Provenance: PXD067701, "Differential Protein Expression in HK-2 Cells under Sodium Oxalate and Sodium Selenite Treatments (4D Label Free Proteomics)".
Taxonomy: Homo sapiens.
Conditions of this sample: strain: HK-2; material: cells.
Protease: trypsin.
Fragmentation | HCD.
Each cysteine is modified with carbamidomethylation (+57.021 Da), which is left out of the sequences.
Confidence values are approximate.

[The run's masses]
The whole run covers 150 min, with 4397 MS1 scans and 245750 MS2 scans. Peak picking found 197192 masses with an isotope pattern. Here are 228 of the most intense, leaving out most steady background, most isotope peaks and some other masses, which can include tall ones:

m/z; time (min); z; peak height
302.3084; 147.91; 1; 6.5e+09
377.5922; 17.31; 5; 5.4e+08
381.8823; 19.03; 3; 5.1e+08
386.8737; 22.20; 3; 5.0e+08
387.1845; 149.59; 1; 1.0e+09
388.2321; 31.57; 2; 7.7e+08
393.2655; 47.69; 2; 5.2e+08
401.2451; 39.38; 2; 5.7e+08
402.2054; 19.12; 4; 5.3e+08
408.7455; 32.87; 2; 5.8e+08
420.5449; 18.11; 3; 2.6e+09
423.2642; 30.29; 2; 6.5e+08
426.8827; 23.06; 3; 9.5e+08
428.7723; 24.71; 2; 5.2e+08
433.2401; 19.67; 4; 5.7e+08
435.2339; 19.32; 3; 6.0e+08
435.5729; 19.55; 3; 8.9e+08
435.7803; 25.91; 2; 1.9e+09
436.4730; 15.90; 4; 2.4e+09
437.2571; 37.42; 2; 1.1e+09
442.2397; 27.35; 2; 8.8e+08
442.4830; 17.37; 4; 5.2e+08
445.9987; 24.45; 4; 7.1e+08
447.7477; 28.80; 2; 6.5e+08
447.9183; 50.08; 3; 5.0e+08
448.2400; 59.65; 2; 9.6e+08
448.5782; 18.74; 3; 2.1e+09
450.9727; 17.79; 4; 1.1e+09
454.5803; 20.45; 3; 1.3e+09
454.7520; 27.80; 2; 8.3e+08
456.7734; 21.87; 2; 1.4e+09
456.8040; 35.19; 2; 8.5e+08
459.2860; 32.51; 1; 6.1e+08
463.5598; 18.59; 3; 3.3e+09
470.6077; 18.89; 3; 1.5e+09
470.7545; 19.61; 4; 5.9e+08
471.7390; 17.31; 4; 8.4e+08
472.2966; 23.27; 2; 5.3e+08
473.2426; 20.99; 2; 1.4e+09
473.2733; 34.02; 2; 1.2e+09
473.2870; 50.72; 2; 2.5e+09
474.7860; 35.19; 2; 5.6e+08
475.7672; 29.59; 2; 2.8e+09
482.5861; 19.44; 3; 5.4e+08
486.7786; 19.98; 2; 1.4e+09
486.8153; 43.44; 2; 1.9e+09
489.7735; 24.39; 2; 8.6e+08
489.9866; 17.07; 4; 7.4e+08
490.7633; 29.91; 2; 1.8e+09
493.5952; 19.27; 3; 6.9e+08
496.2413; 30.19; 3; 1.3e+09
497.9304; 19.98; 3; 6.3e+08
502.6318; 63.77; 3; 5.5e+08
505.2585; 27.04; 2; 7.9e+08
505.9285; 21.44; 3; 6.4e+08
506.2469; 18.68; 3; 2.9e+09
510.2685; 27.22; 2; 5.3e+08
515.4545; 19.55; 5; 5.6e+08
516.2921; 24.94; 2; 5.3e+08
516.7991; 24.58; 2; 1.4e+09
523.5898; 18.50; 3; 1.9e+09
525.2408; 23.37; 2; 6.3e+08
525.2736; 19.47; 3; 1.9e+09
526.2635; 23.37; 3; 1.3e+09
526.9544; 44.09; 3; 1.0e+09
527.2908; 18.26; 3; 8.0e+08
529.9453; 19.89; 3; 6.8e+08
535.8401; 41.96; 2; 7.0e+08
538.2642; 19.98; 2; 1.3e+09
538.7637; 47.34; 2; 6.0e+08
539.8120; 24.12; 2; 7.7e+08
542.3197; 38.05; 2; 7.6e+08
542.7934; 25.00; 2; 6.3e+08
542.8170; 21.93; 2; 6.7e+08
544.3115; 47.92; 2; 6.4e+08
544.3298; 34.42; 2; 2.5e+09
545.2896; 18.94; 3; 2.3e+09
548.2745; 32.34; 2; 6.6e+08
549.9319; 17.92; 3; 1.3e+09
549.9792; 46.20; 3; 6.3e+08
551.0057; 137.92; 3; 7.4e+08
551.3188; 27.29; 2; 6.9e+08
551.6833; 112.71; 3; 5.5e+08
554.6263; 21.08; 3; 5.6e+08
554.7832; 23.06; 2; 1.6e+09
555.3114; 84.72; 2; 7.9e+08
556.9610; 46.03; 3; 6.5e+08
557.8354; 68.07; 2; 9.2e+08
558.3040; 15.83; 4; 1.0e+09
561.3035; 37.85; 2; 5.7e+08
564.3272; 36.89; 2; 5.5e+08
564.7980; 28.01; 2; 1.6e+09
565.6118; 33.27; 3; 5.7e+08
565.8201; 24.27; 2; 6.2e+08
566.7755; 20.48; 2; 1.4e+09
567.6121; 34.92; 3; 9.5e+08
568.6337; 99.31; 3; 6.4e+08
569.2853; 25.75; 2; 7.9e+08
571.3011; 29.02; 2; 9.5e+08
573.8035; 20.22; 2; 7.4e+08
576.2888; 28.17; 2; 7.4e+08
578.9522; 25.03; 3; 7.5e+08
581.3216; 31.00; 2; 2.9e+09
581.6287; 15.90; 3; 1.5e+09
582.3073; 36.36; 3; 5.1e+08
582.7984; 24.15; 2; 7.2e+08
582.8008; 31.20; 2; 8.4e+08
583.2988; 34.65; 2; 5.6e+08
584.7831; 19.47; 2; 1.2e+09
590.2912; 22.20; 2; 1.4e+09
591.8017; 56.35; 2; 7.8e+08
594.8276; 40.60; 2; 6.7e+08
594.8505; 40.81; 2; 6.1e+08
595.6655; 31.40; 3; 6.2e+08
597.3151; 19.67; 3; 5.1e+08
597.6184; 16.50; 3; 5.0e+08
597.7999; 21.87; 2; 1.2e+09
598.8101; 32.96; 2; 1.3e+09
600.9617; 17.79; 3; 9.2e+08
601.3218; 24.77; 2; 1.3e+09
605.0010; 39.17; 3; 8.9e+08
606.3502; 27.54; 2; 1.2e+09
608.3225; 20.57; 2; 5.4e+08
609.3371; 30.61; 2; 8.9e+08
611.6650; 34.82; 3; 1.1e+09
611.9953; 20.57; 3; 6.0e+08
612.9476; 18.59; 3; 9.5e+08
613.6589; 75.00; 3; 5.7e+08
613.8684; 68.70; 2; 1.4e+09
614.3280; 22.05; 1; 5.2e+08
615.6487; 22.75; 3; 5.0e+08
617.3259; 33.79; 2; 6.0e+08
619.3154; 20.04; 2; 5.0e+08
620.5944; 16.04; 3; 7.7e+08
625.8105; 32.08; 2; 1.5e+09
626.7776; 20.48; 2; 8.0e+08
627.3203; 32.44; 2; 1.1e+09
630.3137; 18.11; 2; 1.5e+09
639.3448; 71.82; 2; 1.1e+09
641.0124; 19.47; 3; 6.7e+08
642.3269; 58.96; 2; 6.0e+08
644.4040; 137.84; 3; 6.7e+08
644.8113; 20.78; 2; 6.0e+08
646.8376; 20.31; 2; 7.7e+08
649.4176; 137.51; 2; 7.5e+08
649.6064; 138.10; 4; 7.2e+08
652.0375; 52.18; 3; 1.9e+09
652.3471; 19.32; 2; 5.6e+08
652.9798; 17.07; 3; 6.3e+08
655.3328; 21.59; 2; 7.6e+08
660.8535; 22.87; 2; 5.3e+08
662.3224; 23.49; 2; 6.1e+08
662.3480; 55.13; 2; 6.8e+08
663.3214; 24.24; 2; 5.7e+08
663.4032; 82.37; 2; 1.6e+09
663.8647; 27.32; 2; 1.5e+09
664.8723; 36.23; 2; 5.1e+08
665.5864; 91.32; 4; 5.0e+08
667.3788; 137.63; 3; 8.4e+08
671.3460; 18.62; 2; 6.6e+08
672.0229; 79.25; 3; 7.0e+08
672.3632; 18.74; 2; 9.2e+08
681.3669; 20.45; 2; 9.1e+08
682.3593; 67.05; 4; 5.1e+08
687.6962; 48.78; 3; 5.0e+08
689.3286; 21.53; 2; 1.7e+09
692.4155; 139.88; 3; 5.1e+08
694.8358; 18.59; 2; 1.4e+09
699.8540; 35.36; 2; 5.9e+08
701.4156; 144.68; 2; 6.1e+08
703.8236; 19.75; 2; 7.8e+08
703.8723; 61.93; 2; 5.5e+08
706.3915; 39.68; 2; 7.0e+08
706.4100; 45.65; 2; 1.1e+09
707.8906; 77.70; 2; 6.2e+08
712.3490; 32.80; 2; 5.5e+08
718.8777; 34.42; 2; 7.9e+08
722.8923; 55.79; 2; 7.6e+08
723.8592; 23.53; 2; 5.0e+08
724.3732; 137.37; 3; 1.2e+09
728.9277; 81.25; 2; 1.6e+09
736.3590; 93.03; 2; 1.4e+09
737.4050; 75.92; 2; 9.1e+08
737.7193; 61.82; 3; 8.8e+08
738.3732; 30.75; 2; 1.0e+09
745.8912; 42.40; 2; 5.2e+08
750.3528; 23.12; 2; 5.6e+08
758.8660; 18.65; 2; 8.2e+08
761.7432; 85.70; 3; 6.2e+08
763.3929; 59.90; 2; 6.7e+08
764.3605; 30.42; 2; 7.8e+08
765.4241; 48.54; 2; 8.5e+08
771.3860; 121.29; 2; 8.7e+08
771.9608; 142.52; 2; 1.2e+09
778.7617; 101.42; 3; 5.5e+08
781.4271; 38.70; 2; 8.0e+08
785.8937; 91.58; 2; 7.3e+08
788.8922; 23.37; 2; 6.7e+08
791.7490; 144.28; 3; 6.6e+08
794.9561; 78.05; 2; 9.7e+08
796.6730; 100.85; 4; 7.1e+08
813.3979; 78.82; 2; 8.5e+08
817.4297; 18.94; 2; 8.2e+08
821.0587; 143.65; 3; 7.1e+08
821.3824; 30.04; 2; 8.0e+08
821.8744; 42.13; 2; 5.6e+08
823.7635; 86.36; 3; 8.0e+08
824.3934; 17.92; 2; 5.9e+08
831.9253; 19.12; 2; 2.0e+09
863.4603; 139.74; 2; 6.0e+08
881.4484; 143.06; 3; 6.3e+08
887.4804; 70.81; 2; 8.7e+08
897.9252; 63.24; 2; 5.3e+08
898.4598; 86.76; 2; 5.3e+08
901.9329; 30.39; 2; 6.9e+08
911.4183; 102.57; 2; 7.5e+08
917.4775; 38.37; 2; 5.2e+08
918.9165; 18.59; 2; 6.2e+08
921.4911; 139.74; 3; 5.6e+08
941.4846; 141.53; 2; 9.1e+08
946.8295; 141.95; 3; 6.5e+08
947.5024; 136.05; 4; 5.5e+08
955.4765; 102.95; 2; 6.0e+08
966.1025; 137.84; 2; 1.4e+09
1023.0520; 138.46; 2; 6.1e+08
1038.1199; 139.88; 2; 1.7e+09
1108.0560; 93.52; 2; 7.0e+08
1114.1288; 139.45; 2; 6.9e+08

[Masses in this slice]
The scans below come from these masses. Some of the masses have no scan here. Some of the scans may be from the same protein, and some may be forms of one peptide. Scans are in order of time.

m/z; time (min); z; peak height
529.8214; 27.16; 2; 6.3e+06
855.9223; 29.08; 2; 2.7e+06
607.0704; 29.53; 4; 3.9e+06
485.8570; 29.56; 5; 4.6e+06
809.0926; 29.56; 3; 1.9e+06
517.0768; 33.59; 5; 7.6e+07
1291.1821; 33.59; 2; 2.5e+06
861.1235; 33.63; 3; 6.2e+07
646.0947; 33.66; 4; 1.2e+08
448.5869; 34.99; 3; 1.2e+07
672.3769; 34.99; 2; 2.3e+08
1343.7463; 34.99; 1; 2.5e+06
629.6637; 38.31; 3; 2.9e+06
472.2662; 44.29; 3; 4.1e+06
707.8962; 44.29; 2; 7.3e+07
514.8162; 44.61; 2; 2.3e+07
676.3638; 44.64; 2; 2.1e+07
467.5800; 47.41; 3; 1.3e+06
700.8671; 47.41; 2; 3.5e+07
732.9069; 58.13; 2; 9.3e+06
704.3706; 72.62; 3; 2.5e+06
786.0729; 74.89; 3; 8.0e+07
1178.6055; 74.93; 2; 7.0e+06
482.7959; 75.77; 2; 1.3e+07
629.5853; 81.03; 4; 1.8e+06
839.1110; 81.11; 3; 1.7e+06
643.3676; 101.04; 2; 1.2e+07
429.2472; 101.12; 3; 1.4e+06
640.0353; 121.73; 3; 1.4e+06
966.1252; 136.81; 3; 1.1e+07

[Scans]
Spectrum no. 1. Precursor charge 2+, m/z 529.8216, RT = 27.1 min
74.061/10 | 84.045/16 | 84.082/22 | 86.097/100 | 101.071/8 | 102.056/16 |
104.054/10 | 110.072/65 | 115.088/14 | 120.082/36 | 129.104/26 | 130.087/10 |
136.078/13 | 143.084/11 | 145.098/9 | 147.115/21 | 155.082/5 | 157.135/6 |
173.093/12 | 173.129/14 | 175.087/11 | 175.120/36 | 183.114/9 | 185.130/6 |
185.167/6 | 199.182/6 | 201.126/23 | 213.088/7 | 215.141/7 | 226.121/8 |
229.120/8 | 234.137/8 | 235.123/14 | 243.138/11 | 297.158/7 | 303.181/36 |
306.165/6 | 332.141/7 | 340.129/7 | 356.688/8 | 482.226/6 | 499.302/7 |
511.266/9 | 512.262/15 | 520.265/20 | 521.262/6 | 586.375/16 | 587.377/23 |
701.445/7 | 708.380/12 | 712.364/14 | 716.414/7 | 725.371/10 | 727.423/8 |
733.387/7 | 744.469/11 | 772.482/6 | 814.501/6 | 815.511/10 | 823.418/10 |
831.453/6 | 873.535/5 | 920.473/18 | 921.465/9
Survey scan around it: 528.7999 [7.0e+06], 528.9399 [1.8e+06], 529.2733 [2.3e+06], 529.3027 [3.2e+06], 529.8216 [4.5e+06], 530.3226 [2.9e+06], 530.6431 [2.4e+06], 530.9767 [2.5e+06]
Fragment assignments: y_1 +K (147.115), y_6 (744.469), y_7 +A (815.511), b_2 +AA (143.084), y_1-H2O (129.104), y_1-NH3 (130.087), y_6-NH3 (727.423), b_3-H2O (226.121), b_4-H2O (297.158), a_2 (115.088), Imm-T (74.061), Imm-K-NH3 (84.082), Imm-L/I (86.097)
Proposed peptide: AATALK[Carbamyl]DVVK (40%)
Protein: Protein disulfide-isomerase A6 (PDIA6, Q15084), if the peptide is right

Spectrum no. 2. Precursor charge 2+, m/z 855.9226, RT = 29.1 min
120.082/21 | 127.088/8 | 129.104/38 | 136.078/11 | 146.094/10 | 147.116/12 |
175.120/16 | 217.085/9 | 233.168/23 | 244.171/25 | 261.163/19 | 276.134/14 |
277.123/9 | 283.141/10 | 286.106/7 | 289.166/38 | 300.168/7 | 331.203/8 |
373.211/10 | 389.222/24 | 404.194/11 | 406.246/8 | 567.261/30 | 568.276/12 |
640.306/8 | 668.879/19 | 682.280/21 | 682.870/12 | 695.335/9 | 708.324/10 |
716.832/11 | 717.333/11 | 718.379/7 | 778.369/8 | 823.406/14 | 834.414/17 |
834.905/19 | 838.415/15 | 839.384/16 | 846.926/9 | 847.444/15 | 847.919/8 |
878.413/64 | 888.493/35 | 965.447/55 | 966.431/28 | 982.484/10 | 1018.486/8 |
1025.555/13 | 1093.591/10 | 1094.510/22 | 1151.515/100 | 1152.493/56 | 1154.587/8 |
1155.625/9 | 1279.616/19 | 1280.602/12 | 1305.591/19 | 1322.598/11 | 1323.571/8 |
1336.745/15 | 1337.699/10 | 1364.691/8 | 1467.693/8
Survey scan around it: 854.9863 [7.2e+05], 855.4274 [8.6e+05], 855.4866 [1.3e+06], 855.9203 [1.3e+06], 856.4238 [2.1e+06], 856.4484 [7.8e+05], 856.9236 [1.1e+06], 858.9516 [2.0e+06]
Fragment assignments: y_1 +R (175.120), y_3 +GG (289.166), y_4 +D (404.194), y_5 +Y (567.261), y_6 +D (682.280), y_8 +PV (878.413), y_9 +S (965.447), y_11 +GE (1151.515), y_12 +K[Carbamyl] (1322.598), b_2 +IF (261.163), b_3 +Q (389.222), y_12-NH3 (1305.591), y_13-H2O++ (716.832), y_13-NH3++ (717.333), a_2 (233.168), parent-H2O++ (846.926), int. ES (217.085), int. QK[Carbamyl] (300.168), Imm-F (120.082), Imm-Y (136.078)
Proposed peptide: IFQK[Carbamyl]GESPVDYDGGR (90%)
Protein: Protein disulfide-isomerase A6 (PDIA6, Q15084)

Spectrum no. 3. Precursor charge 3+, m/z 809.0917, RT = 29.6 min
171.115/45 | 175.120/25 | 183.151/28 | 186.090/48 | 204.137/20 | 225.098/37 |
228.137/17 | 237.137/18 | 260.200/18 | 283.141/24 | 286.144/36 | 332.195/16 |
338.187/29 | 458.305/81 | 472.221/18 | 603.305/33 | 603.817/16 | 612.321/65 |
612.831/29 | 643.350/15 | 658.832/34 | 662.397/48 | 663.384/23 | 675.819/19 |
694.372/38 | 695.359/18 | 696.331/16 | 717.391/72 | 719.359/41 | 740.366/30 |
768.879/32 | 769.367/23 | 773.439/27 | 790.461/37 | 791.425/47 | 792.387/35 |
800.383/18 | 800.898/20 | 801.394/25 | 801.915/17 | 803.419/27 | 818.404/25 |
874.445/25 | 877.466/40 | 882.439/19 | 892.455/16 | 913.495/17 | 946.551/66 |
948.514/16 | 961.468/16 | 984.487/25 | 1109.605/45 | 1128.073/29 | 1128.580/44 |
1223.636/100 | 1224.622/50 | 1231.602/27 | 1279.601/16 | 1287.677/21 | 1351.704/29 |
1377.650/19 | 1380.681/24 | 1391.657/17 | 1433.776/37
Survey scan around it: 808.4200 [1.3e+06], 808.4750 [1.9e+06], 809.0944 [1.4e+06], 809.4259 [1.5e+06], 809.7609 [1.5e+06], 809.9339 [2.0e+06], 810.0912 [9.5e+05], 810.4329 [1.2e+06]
Fragment assignments: y_2 +IK (260.200), y_4 +PT (458.305), y_6 +GF (662.397), y_7 +Q (790.461), y_9 +GV (946.551), y_10 +Y (1109.605), y_13 +GGQ (1351.704), y_17++ (913.495), y_21++ (1128.073), b_2 +AV (171.115), b_3 +D (286.144), b_8 (874.445), b_9 +S (961.468), b_13++ (658.832), b_14++ +Y (740.366), b_15++ +G (768.879), b_16++ +V (818.404), b_17++ +Q (882.439), b_19++ +GF (984.487), y_7-NH3 (773.439), b_7-H2O (719.359), b_9-H2O++ (472.221), parent-NH3+++ (803.419), int. LGG (228.137), int. HSL (338.187), y_21++ isotope (1128.580)
Proposed peptide: AVDADKHHSLGGQYGVQGFPTIK (90%)
Protein: Protein disulfide-isomerase A6 (PDIA6, Q15084)

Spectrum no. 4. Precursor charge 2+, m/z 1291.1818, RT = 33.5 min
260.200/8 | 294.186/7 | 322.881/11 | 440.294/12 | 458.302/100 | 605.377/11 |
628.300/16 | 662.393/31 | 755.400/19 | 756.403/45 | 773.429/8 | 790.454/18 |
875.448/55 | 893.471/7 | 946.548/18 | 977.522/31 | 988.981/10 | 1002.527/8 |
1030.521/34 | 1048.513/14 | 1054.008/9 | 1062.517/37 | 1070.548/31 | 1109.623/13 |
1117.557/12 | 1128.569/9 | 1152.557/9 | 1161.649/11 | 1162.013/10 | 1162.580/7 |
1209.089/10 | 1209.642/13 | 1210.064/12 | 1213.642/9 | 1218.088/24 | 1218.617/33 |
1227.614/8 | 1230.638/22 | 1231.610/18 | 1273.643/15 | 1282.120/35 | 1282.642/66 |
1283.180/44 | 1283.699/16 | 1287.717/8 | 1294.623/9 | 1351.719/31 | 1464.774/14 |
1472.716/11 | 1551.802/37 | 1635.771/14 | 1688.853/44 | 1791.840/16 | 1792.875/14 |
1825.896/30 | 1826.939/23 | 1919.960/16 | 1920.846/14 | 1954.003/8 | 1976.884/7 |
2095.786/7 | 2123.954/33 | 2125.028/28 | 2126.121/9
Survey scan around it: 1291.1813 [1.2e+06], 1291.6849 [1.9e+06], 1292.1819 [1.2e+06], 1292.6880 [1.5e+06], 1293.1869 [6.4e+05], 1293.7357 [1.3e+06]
Compared with scan 3, this peptide measures about 156.10 Da heavier. Shared peaks include scan 3's y_2, y_4, y_6, y_7, y_9, y_10 and y_13. Shifted by that mass, divided by the ion's charge: that scan's b_8 to 1030.521 (b_10 here), b_9 to 1117.557 (b_11 here), b_19++ to 1062.517 (b_21++ here).
Fragment assignments: y_2 +IK (260.200), y_4 +PT (458.302), y_5 +F (605.377), y_6 +G (662.393), y_7 +Q (790.454), y_9 +GV (946.548), y_10 +Y (1109.623), y_13 +GGQ (1351.719), y_14 +L (1464.774), y_15 +S (1551.802), y_16 +H (1688.853), y_18 +KH (1954.003), y_18++ (977.522), y_20++ +AD (1070.548), b_7 (628.300), b_8 +K (756.403), b_9 +H (893.471), b_10 +H (1030.521), b_11 +S (1117.557), b_12 +L (1230.638), b_15 +GGQ (1472.716), b_16 +Y (1635.771), b_19 +GVQ (1919.960), b_20++ +G (988.981), b_21++ +F (1062.517), b_24++ +PTI (1218.088), y_4-H2O (440.294), y_7-NH3 (773.429), b_9-H2O (875.448), b_21-NH3++ (1054.008), b_23-H2O++ (1152.557), b_24-H2O++ (1209.089), a_10 (1002.527), parent-NH3++ (1282.642)
Proposed peptide: VGAVDADKHHSLGGQYGVQGFPTIK (99%)
Protein: Protein disulfide-isomerase A6 (PDIA6, Q15084)

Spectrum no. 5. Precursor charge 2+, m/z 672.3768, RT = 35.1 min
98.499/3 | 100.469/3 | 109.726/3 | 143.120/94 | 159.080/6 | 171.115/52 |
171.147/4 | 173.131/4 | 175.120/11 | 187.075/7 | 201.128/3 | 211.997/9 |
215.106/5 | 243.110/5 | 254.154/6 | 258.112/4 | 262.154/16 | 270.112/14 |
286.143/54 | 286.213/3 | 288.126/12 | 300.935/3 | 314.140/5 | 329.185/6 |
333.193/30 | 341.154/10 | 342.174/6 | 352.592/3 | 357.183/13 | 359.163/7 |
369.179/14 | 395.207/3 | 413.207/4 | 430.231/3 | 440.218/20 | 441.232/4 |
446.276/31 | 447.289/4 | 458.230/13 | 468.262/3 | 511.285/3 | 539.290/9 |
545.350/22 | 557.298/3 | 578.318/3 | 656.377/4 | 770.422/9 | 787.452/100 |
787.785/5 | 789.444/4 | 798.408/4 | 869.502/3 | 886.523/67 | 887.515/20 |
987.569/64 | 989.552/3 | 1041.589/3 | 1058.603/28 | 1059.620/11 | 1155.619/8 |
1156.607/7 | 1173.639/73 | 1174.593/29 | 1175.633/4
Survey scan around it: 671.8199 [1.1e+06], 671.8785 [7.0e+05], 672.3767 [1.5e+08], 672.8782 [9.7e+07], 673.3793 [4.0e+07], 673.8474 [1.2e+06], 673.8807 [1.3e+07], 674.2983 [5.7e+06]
Fragment assignments: y_1 +R (175.120), y_2 +S (262.154), y_3 +A (333.193), y_4 +L (446.276), y_5 +V (545.350), y_7 +NQ (787.452), y_8 +V (886.523), y_9 +T (987.569), y_10 +A (1058.603), y_11 +D (1173.639), b_2 +AV (171.115), b_3 +D (286.143), b_4 +A (357.183), b_5 +T (458.230), b_6 +V (557.298), y_6-NH3 (656.377), y_7-NH3 (770.422), y_8-NH3 (869.502), y_10-NH3 (1041.589), y_11-H2O (1155.619), y_11-NH3 (1156.607), y_11-H2O++ (578.318), b_5-H2O (440.218), b_6-H2O (539.290), a_2 (143.120), a_4 (329.185), int. AS (159.080), int. DA (187.075), int. VD (215.106), int. NQ (243.110)
Proposed peptide: AVDATVNQVLASR (99%)
Protein: Protein disulfide-isomerase A6 (PDIA6, Q15084)

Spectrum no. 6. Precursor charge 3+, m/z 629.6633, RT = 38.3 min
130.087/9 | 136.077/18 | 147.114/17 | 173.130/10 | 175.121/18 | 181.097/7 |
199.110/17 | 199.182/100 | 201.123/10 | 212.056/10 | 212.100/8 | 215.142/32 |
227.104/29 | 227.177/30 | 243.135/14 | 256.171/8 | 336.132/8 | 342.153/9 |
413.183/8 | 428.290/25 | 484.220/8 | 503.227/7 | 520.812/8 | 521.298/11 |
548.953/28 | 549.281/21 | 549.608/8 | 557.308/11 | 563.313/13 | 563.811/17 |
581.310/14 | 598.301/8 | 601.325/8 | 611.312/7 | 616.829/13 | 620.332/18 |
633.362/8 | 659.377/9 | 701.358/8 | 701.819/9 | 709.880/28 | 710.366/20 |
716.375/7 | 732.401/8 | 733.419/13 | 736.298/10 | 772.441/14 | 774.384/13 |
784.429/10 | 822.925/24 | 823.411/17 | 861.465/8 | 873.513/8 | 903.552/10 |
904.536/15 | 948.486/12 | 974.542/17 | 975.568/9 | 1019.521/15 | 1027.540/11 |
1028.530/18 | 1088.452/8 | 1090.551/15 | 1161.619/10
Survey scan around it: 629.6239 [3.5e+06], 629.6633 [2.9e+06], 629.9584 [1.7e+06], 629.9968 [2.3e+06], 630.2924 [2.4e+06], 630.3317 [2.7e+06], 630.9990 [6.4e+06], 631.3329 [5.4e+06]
Fragment assignments: y_1 +K (147.114), y_5 (633.362), y_7 +EV (861.465), y_8 +S (948.486), y_9 +A (1019.521), y_11 +AA (1161.619), y_11++ (581.310), y_12++ +A (616.829), y_13++ +W (709.880), y_14++ +E (774.384), y_15++ +P (822.925), b_2 +LE (243.135), y_1-NH3 (130.087), y_13-NH3++ (701.358), a_2 (215.142), int. PEW (413.183), int. PEWA (484.220)
Proposed peptide: LEPEWAAAASEVKEQTK (99%)
Protein: Protein disulfide-isomerase A6 (PDIA6, Q15084)

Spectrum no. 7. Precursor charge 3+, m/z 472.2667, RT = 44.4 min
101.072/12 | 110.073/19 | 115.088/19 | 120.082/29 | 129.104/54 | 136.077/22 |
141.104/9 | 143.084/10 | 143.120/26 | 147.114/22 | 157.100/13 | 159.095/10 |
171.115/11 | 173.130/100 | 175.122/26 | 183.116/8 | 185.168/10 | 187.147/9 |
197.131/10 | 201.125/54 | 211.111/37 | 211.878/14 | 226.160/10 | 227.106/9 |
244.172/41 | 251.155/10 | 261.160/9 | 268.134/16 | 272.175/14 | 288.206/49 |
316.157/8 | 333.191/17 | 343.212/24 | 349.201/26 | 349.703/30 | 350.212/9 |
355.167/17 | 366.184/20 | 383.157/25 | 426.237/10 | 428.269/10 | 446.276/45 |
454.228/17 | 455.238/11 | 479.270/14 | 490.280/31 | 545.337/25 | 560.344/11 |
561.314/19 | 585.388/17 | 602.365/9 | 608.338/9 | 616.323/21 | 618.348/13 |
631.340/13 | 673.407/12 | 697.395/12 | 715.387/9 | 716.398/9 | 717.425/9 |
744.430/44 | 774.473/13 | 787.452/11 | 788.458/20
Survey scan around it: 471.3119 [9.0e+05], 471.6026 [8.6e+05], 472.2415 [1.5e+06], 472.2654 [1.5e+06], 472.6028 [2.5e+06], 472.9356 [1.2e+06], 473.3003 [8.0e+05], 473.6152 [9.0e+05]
Compared with scan 5, the neutral mass is about 71.04 Da heavier. The peaks in common include that scan's y_1, y_3, y_4, y_5 and y_7.
Fragment assignments: y_1 +R (175.122), y_3 +AS (333.191), y_4 +L (446.276), y_5 +V (545.337), y_6 +Q (673.407), y_7 +N (787.452), b_2 +AA (143.084), y_4-H2O (428.269), a_2 (115.088), Imm-Q (101.072)
Proposed peptide: AAVDATVNQVLASR (90%)
Protein: Protein disulfide-isomerase A6 (PDIA6, Q15084)

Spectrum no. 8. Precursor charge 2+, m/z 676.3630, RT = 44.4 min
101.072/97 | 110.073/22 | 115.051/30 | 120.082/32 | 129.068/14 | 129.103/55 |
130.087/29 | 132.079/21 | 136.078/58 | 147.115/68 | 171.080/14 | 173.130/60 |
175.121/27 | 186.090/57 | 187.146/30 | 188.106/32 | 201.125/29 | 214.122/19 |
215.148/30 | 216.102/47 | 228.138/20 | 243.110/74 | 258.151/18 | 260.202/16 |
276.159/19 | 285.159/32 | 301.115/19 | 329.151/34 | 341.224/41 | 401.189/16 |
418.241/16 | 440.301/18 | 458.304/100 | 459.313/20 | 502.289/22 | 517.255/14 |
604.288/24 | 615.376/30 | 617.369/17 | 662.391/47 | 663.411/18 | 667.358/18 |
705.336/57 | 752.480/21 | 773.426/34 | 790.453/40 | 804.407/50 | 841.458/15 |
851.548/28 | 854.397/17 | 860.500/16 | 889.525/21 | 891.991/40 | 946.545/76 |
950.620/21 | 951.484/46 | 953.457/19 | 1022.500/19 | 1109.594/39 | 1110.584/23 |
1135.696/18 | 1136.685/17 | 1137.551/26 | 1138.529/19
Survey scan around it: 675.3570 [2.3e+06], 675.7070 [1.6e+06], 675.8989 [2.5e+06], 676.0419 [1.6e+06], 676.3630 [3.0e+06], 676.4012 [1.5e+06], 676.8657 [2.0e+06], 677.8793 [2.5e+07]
Against scan 3, this peptide measures about 1073.54 Da lighter. Recurring here: that scan's y_2, y_4, y_6, y_7, y_9 and y_10.
Fragment assignments: y_1 +K (147.115), y_2 +I (260.202), y_4 +PT (458.304), y_6 +GF (662.391), y_7 +Q (790.453), y_8 +V (889.525), y_9 +G (946.545), y_10 +Y (1109.594), b_2 +GG (115.051), b_3 +Q (243.110), y_1-H2O (129.103), y_1-NH3 (130.087), y_7-NH3 (773.426), parent-H2O++ (667.358), int. GVQ (285.159), Imm-Q (101.072), Imm-F (120.082), Imm-Y (136.078)
Proposed peptide: GGQYGVQGFPTIK (99%)
Protein: Protein disulfide-isomerase A6 (PDIA6, Q15084)

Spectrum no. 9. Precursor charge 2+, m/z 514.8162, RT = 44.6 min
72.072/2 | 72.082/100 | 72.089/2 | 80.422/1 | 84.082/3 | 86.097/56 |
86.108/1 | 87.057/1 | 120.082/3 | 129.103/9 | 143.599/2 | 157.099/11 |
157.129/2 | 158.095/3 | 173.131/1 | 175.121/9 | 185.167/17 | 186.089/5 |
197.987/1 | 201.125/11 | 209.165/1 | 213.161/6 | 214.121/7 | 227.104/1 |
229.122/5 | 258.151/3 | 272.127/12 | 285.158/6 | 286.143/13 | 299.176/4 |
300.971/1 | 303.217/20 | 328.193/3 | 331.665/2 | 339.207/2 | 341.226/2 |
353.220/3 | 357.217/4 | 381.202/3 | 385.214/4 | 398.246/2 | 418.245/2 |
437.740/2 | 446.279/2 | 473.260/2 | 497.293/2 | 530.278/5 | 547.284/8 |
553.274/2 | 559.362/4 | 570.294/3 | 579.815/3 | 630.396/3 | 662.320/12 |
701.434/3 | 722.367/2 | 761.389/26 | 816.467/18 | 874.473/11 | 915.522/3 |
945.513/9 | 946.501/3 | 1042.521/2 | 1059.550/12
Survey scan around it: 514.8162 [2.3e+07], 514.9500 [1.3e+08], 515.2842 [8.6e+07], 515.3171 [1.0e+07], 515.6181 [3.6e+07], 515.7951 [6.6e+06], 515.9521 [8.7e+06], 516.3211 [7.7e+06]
Fragment assignments: y_1 +R (175.121), y_4 +SAL (446.279), y_5 +L (559.362), y_6 +A (630.396), y_7 +A (701.434), y_8 +D (816.467), y_9 +V (915.522), b_2 +IV (213.161), b_3 +D (328.193), y_1-NH3 (158.095), a_2 (185.167), int. LS-CO (173.131), int. LS (201.125), int. VDA (286.143), Imm-V (72.082), Imm-L/I (86.097)
Proposed peptide: IVDAALSALR (90%)
Protein: Protein disulfide-isomerase A6 (PDIA6, Q15084)

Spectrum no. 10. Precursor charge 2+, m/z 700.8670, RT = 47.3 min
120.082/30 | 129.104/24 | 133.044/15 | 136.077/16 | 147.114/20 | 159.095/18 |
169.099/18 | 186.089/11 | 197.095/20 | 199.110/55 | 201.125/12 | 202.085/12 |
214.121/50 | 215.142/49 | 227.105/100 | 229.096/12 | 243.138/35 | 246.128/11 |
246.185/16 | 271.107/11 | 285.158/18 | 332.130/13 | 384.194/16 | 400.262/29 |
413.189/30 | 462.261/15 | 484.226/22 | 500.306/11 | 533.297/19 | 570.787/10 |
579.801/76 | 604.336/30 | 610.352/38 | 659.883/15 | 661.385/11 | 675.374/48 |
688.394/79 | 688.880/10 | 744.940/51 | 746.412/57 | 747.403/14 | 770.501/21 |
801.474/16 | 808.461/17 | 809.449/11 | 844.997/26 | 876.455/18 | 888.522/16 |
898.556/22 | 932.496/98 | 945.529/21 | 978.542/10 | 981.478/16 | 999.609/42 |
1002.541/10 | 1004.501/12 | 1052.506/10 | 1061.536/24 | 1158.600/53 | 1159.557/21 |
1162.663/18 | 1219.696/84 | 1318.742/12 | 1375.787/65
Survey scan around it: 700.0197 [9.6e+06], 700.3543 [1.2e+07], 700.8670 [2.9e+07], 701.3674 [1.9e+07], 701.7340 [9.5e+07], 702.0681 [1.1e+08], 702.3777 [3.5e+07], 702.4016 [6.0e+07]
Compared with scan 6, this peptide measures about 486.25 Da lighter. Shared peaks include scan 6's b_2 and y_1. Moved by the same mass, divided by the ion's charge: scan 6's y_11 to 675.374 (y_7 here), y_15++ to 579.801 (y_11++ here).
Fragment assignments: y_1 +K (147.114), y_2 +V (246.185), y_4 +SE (462.261), y_5 +A (533.297), y_6 +A (604.336), y_7 +A (675.374), y_8 +A (746.412), y_9 +W (932.496), y_10 +E (1061.536), y_11 +P (1158.600), y_11++ (579.801), b_2 +LE (243.138), y_1-H2O (129.104), y_11-H2O++ (570.787), a_2 (215.142), int. AAA (214.121), int. AAAA (285.158), int. PEW (413.189), int. PEWA (484.226), Imm-W (159.095)
Proposed peptide: LEPEWAAAASEVK (99%)
Protein: Protein disulfide-isomerase A6 (PDIA6, Q15084)

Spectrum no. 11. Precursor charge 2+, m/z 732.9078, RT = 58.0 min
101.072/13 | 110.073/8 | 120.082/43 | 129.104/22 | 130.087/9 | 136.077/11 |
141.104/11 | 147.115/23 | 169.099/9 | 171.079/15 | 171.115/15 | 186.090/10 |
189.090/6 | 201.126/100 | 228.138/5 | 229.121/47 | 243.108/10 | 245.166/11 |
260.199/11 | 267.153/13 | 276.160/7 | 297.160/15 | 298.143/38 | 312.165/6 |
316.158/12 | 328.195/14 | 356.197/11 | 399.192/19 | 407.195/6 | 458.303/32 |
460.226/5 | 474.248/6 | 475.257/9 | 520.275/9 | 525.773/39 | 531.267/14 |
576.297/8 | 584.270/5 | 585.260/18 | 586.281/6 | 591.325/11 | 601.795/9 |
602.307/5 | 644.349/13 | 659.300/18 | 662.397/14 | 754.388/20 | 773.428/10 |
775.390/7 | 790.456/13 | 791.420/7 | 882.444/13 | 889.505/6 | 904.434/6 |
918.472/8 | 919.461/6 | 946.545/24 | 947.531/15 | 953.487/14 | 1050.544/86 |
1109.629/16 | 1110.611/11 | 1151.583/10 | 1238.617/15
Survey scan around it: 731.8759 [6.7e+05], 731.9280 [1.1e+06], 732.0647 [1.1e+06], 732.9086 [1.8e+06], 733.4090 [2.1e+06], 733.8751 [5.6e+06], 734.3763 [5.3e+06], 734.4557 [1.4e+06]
Relative to scan 8, the neutral mass is about 113.09 Da heavier. Recurring here: that scan's y_1, y_2, y_4, y_6, y_7 and y_9. Moved by the same mass: scan 8's b_2 to 228.138 (b_3 here), b_3 to 356.197 (b_4 here).
Fragment assignments: y_1 +K (147.115), y_2 +I (260.199), y_4 +PT (458.303), y_6 +GF (662.397), y_7 +Q (790.456), y_9 +GV (946.545), b_2 +LG (171.115), b_3 +G (228.138), b_4 +Q (356.197), y_1-H2O (129.104), y_1-NH3 (130.087), y_7-NH3 (773.428), Imm-Q (101.072), Imm-F (120.082), Imm-Y (136.077)
Proposed peptide: LGGQYGVQGFPTIK (99%)
Protein: Protein disulfide-isomerase A6 (PDIA6, Q15084)

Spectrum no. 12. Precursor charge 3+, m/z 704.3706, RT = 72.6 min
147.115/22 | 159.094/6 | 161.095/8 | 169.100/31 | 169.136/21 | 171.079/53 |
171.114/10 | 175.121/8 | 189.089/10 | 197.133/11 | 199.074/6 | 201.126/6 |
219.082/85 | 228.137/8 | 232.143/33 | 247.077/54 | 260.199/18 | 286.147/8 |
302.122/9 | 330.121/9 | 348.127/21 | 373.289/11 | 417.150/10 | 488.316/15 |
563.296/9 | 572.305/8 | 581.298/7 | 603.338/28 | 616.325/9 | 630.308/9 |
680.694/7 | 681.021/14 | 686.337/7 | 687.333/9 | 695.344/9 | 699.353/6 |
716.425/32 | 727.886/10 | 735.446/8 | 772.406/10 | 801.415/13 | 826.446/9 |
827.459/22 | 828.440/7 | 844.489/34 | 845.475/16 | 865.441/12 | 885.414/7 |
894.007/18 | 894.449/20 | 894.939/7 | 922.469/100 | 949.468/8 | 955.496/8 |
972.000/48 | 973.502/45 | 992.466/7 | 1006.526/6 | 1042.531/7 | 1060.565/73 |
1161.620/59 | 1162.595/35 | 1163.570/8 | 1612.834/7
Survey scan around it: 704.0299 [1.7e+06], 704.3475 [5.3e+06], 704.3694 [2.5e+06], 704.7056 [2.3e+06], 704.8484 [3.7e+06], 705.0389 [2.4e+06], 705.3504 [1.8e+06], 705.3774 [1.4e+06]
Fragment assignments: y_1 +R (175.121), y_2 +G (232.143), y_5 +PWD (630.308), y_12++ (727.886), y_13++ +F (801.415), y_15++ +GA (865.441), y_17++ +GG (922.469), y_18++ +V (972.000), y_19+++ +P (680.694), b_2 +AP (169.100), Imm-W (159.094)
Proposed peptide: APVGGGAFPTIVEREPWDGR (90%)
Protein: Protein disulfide-isomerase A6 (PDIA6, Q15084)

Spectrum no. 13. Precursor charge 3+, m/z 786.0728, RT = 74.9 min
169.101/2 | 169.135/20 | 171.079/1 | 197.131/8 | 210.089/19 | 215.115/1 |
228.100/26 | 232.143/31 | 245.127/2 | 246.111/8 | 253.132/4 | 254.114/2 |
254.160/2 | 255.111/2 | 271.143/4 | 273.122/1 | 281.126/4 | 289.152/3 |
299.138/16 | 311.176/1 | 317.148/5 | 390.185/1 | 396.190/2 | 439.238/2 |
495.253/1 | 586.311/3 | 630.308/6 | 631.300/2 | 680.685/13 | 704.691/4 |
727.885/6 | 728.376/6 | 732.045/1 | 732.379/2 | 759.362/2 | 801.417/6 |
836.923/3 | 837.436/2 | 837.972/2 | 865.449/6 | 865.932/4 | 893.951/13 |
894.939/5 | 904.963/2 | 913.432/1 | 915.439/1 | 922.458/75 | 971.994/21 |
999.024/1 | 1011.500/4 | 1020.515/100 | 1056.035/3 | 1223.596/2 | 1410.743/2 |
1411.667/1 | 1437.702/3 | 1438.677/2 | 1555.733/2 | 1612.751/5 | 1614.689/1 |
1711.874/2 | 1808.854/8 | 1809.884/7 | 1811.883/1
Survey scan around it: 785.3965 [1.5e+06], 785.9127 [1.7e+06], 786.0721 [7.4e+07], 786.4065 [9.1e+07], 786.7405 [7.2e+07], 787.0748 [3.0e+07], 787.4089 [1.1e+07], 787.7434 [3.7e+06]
Against scan 12, this peptide measures about 245.11 Da heavier. Recurring here: scan 12's y_2, y_5, y_12++, y_13++, y_15++, y_17++ and y_18++.
Fragment assignments: y_2 +GR (232.143), y_5 +PWD (630.308), y_7 +RE (915.439), y_12++ (727.885), y_13++ +F (801.417), y_14++ +A (836.923), y_15++ +G (865.449), y_16++ +G (893.951), y_17++ +G (922.458), y_18++ +V (971.994), y_19++ +P (1020.515), y_20++ +A (1056.035), b_3 +GST (246.111), b_4 +A (317.148), y_2-NH3 (215.115), y_12-NH3 (1437.702), y_15-H2O (1711.874), y_19-H2O++ (1011.500), b_3-H2O (228.100), b_4-H2O (299.138), b_5-H2O (396.190), b_6-H2O (495.253), a_4 (289.152), int. PV-CO (169.135), int. PV (197.131), int. VGGG (271.143), int. PVGG (311.176)
Proposed peptide: GSTAPVGGGAFPTIVEREPWDGR (99%)
Protein: Protein disulfide-isomerase A6 (PDIA6, Q15084)

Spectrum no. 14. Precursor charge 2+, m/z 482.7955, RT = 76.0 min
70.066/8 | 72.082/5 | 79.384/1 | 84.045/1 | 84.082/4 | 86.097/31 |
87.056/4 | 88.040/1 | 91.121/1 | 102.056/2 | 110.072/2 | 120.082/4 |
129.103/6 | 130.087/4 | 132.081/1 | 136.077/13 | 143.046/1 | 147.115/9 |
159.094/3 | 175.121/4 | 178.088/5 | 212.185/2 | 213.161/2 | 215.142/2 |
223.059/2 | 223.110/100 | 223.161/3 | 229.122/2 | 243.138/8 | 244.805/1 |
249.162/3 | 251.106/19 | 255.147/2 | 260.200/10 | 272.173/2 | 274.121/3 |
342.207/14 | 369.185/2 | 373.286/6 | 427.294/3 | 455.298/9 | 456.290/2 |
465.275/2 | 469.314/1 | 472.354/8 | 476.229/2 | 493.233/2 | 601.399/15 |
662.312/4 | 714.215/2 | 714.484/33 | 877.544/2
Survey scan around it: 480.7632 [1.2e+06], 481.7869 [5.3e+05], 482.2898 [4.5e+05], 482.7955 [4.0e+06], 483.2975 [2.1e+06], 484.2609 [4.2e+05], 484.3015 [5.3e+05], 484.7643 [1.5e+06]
Fragment assignments: y_1 +K (147.115), y_2 +L (260.200), y_3 +L (373.286), y_4 +V (472.354), y_5 +E (601.399), y_6 +L (714.484), y_7 +Y (877.544), b_2 +SY (251.106), b_4 +LE (493.233), y_1-H2O (129.103), y_1-NH3 (130.087), a_2 (223.110), int. VL (213.161), int. LE-CO (215.142), int. EV (229.122), int. LE (243.138), int. LEV (342.207), Imm-V (72.082), Imm-E-H2O (84.045), Imm-K-NH3 (84.082), Imm-L/I (86.097), Imm-E (102.056), Imm-Y (136.077)
Proposed peptide: SYLEVLLK (99%)
Protein: Protein disulfide-isomerase A6 (PDIA6, Q15084)

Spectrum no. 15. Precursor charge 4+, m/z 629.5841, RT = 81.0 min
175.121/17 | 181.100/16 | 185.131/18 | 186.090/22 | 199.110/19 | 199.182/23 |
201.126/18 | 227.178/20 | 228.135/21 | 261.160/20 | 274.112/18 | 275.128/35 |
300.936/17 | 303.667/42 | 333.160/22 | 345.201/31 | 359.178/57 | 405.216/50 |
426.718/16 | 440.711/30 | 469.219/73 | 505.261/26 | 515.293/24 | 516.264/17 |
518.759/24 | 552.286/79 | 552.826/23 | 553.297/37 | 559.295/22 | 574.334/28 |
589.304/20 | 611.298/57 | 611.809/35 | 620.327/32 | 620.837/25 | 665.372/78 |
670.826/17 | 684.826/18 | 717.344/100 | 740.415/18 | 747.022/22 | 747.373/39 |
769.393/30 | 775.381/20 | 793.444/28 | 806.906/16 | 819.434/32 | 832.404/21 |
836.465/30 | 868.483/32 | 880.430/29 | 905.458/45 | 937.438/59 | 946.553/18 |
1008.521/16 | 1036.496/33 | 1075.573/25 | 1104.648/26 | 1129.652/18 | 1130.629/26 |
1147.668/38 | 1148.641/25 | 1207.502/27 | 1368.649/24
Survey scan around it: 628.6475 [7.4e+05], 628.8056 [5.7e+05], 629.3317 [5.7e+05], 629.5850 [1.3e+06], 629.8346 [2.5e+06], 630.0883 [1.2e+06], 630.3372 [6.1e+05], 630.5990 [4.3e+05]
Fragment assignments: y_2 +NK (261.160), y_4 +GS (405.216), y_5 +F (552.286), y_6 +I (665.372), y_7 +K[Carbamyl] (836.465), y_10 +PTI (1147.668), y_10++ (574.334), y_13++ +QGF (740.415), b_2 +HH (275.128), b_7 (717.344), b_7++ (359.178), b_8 +Y (880.430), b_8++ (440.711), b_9 +G (937.438), b_9++ (469.219), b_10 +V (1036.496), b_10++ (518.759), b_12++ +QG (611.298), b_13 +F (1368.649), b_13++ (684.826), y_7-NH3 (819.434), y_10-H2O (1129.652), y_10-NH3 (1130.629), b_15-NH3++ (775.381), b_20-H2O++ (1075.573), int. PT-H2O (181.100), int. GQ (186.090), int. PT (199.110), int. SL (201.126), int. VQ (228.135), int. QGF (333.160)
Proposed peptide: HHSLGGQYGVQGFPTIK[Carbamyl]IFGSNK (90%)
Protein: Protein disulfide-isomerase A6 (PDIA6, Q15084)

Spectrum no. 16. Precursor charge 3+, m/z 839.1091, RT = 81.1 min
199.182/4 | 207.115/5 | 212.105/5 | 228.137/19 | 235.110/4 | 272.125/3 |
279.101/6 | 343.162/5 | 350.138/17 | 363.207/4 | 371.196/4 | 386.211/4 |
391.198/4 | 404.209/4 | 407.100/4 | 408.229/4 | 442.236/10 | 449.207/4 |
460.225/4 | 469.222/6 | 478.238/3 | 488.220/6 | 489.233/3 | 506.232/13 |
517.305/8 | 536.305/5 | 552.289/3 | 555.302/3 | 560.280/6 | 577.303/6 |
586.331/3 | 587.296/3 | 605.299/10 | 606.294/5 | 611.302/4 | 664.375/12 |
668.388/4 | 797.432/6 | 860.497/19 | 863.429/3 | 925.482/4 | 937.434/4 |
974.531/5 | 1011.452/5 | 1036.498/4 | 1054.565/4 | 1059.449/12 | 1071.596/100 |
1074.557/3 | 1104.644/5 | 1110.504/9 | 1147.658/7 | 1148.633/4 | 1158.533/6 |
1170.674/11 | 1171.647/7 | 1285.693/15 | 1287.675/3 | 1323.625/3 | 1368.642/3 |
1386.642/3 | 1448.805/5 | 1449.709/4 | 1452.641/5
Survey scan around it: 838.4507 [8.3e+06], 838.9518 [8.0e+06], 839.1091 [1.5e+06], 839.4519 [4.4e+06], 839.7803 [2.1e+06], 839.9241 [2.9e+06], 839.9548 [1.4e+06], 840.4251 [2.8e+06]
Fragment assignments: y_3 +SNK[Carbamyl] (391.198), y_10 (1147.658), b_9 (937.434), b_9++ (469.222), b_10 +V (1036.498), b_12++ +QG (611.302), b_13 +F (1368.642), b_20-NH3++ (1054.565)
Proposed peptide: HHSLGGQYGVQGFPTIKIFGSNK[Carbamyl] (40%)
Protein: Protein disulfide-isomerase A6 (PDIA6, Q15084), if the peptide is right

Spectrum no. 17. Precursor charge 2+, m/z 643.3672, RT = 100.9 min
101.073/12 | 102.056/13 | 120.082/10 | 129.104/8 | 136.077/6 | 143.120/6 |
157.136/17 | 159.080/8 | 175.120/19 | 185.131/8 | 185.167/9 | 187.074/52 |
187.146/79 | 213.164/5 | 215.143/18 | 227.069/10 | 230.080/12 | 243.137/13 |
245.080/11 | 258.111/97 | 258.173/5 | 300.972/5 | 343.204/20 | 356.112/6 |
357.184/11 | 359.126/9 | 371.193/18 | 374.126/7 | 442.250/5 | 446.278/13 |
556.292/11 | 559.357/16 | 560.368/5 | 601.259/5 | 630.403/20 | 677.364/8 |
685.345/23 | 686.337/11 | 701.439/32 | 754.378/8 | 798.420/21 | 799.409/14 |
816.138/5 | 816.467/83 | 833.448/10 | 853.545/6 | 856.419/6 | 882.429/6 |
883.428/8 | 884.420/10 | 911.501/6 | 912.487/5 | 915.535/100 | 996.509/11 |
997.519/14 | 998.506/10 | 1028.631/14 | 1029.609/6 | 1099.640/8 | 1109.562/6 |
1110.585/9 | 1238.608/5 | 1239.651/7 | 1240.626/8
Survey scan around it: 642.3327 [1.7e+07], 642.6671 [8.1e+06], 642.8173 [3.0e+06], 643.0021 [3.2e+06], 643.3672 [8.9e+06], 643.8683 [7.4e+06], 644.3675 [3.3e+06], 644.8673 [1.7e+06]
Against scan 9, this peptide measures about 257.10 Da heavier. Shared peaks include scan 9's y_1, y_4, y_5, y_6, y_7, y_8 and y_9.
Fragment assignments: y_1 +R (175.120), y_4 +SAL (446.278), y_5 +L (559.357), y_6 +A (630.403), y_7 +A (701.439), y_8 +D (816.467), y_9 +V (915.535), y_10 +I (1028.631), y_11 +A (1099.640), b_2 +GE (187.074), b_3 +A (258.111), b_4 +I (371.193), b_11 (998.506), a_2 (159.080), a_4 (343.204), int. AI-CO (157.136), int. AI (185.131), int. IV-CO (185.167), int. IV (213.164), int. VDAA (357.184), Imm-E (102.056)
Proposed peptide: GEAIVDAALSALR (99%)
Protein: Protein disulfide-isomerase A6 (PDIA6, Q15084)

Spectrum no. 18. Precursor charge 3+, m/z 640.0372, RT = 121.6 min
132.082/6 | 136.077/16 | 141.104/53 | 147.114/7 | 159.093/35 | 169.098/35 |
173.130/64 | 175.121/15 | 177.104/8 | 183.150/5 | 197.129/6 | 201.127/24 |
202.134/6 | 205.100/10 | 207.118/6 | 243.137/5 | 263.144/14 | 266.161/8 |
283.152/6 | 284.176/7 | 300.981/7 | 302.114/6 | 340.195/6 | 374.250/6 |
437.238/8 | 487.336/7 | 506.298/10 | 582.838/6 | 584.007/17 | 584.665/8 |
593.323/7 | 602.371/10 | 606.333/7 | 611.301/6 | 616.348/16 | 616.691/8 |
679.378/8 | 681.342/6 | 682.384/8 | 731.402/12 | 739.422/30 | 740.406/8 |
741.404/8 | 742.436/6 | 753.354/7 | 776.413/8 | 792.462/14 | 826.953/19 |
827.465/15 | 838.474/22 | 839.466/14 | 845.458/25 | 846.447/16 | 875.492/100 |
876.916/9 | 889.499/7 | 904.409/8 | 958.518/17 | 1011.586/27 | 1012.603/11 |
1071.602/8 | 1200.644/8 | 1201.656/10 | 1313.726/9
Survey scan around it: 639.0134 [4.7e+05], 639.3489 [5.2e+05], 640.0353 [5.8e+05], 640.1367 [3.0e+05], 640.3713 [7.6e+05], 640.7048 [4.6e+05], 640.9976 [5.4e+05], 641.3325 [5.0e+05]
Fragment assignments: y_1 +R (175.121), y_3 +AK (374.250), y_4 +I (487.336), y_5 +D (602.371), y_6 +E (731.402), y_7 +N (845.458), y_8 +I (958.518), y_9 +I (1071.602), y_10 +E (1200.644), y_11 +L (1313.726), y_14++ +PEL (826.953), y_15++ +P (875.492), y_16+++ +P (616.348), b_2 +AP (169.098), a_2 (141.104), int. PPEL (437.238), y_10 isotope (1201.656)
Proposed peptide: APPPELLEIINEDIAKR (99%)
Protein: Protein disulfide-isomerase A6 (PDIA6, Q15084)

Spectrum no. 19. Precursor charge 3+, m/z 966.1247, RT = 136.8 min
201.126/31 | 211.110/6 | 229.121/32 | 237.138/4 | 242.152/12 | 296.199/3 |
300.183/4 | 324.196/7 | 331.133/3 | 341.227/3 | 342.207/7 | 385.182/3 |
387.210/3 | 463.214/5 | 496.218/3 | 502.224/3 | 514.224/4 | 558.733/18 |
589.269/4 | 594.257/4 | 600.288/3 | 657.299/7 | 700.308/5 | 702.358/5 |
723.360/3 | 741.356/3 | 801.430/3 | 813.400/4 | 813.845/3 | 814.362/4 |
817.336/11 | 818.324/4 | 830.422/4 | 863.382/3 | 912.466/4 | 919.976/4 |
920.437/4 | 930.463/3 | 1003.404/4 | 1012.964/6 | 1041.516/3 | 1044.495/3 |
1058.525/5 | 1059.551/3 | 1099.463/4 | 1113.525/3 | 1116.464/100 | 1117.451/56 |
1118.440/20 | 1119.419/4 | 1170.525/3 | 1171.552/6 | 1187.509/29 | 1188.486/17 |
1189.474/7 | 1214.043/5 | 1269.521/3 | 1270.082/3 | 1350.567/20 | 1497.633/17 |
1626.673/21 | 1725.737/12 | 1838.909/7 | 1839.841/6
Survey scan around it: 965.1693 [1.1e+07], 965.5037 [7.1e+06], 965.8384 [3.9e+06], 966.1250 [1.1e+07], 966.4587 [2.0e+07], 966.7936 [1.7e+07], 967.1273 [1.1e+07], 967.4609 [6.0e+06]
Fragment assignments: y_3 +CQR (463.214), y_5 +GH (657.299), y_6 +C (817.336), y_7 +W (1003.404), y_8 +P[Oxidation] (1116.464), y_8++ (558.733), y_9 +A (1187.509), y_9++ (594.257), y_10 +Y (1350.567), y_11 +F (1497.633), y_12 +E (1626.673), y_12++ (813.845), y_13 +V (1725.737), y_13++ (863.382), y_15++ +WL (1012.964), y_18++ +DSL (1170.525), y_19++ +S (1214.043), b_2 +EV (229.121), b_3 +I (342.207), b_9 (1058.525), b_2-H2O (211.110), b_3-H2O (324.196), b_7-H2O (741.356), b_9-NH3 (1041.516), a_2 (201.126), int. IQ (242.152), int. SLW (387.210)
Proposed peptide: EVIQSDSLWLVEFYAP[Oxidation]WCGHCQR (90%)
Protein: Protein disulfide-isomerase A6 (PDIA6, Q15084)

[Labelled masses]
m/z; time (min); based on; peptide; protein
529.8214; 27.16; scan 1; AATALK[Carbamyl]DVVK (only a guess); PDIA6, if the peptide is right
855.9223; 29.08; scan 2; IFQK[Carbamyl]GESPVDYDGGR; PDIA6
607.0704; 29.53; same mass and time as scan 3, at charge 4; AVDADKHHSLGGQYGVQGFPTIK; PDIA6
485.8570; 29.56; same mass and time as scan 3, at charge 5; AVDADKHHSLGGQYGVQGFPTIK; PDIA6
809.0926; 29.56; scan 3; AVDADKHHSLGGQYGVQGFPTIK; PDIA6
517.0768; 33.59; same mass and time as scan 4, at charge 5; VGAVDADKHHSLGGQYGVQGFPTIK; PDIA6
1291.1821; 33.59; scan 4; VGAVDADKHHSLGGQYGVQGFPTIK; PDIA6
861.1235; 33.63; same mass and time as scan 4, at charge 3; VGAVDADKHHSLGGQYGVQGFPTIK; PDIA6
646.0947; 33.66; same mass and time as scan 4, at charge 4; VGAVDADKHHSLGGQYGVQGFPTIK; PDIA6
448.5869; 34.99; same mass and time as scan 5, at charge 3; AVDATVNQVLASR; PDIA6
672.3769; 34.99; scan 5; AVDATVNQVLASR; PDIA6
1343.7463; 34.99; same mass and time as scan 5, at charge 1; AVDATVNQVLASR; PDIA6
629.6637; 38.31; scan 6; LEPEWAAAASEVKEQTK; PDIA6
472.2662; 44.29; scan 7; AAVDATVNQVLASR; PDIA6
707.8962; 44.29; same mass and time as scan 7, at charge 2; AAVDATVNQVLASR; PDIA6
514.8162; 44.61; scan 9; IVDAALSALR; PDIA6
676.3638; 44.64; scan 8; GGQYGVQGFPTIK; PDIA6
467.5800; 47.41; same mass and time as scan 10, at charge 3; LEPEWAAAASEVK; PDIA6
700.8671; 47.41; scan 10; LEPEWAAAASEVK; PDIA6
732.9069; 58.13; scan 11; LGGQYGVQGFPTIK; PDIA6
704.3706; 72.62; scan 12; APVGGGAFPTIVEREPWDGR; PDIA6
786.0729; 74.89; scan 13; GSTAPVGGGAFPTIVEREPWDGR; PDIA6
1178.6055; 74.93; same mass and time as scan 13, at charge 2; GSTAPVGGGAFPTIVEREPWDGR; PDIA6
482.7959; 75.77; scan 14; SYLEVLLK; PDIA6
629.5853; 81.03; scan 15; HHSLGGQYGVQGFPTIK[Carbamyl]IFGSNK; PDIA6
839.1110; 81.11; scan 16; HHSLGGQYGVQGFPTIKIFGSNK[Carbamyl] (only a guess); PDIA6, if the peptide is right
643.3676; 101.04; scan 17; GEAIVDAALSALR; PDIA6
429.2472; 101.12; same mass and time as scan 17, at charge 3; GEAIVDAALSALR; PDIA6
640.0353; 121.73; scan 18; APPPELLEIINEDIAKR; PDIA6
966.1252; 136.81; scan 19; EVIQSDSLWLVEFYAP[Oxidation]WCGHCQR; PDIA6

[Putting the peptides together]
- Scans 2, 3, 4, 5, 6, 7, 8, 9, 10, 11, 12, 13, 14, 15, 17, 18 and 19: 17 peptides of Protein disulfide-isomerase A6 (PDIA6, Q15084). These scans cover residues 38-60, 78-108, 120-132, 196-212, 218-231, 242-256, 273-289, 315-322 and 393-415 of its 440 residues. Scans 1 and 16 may belong here too.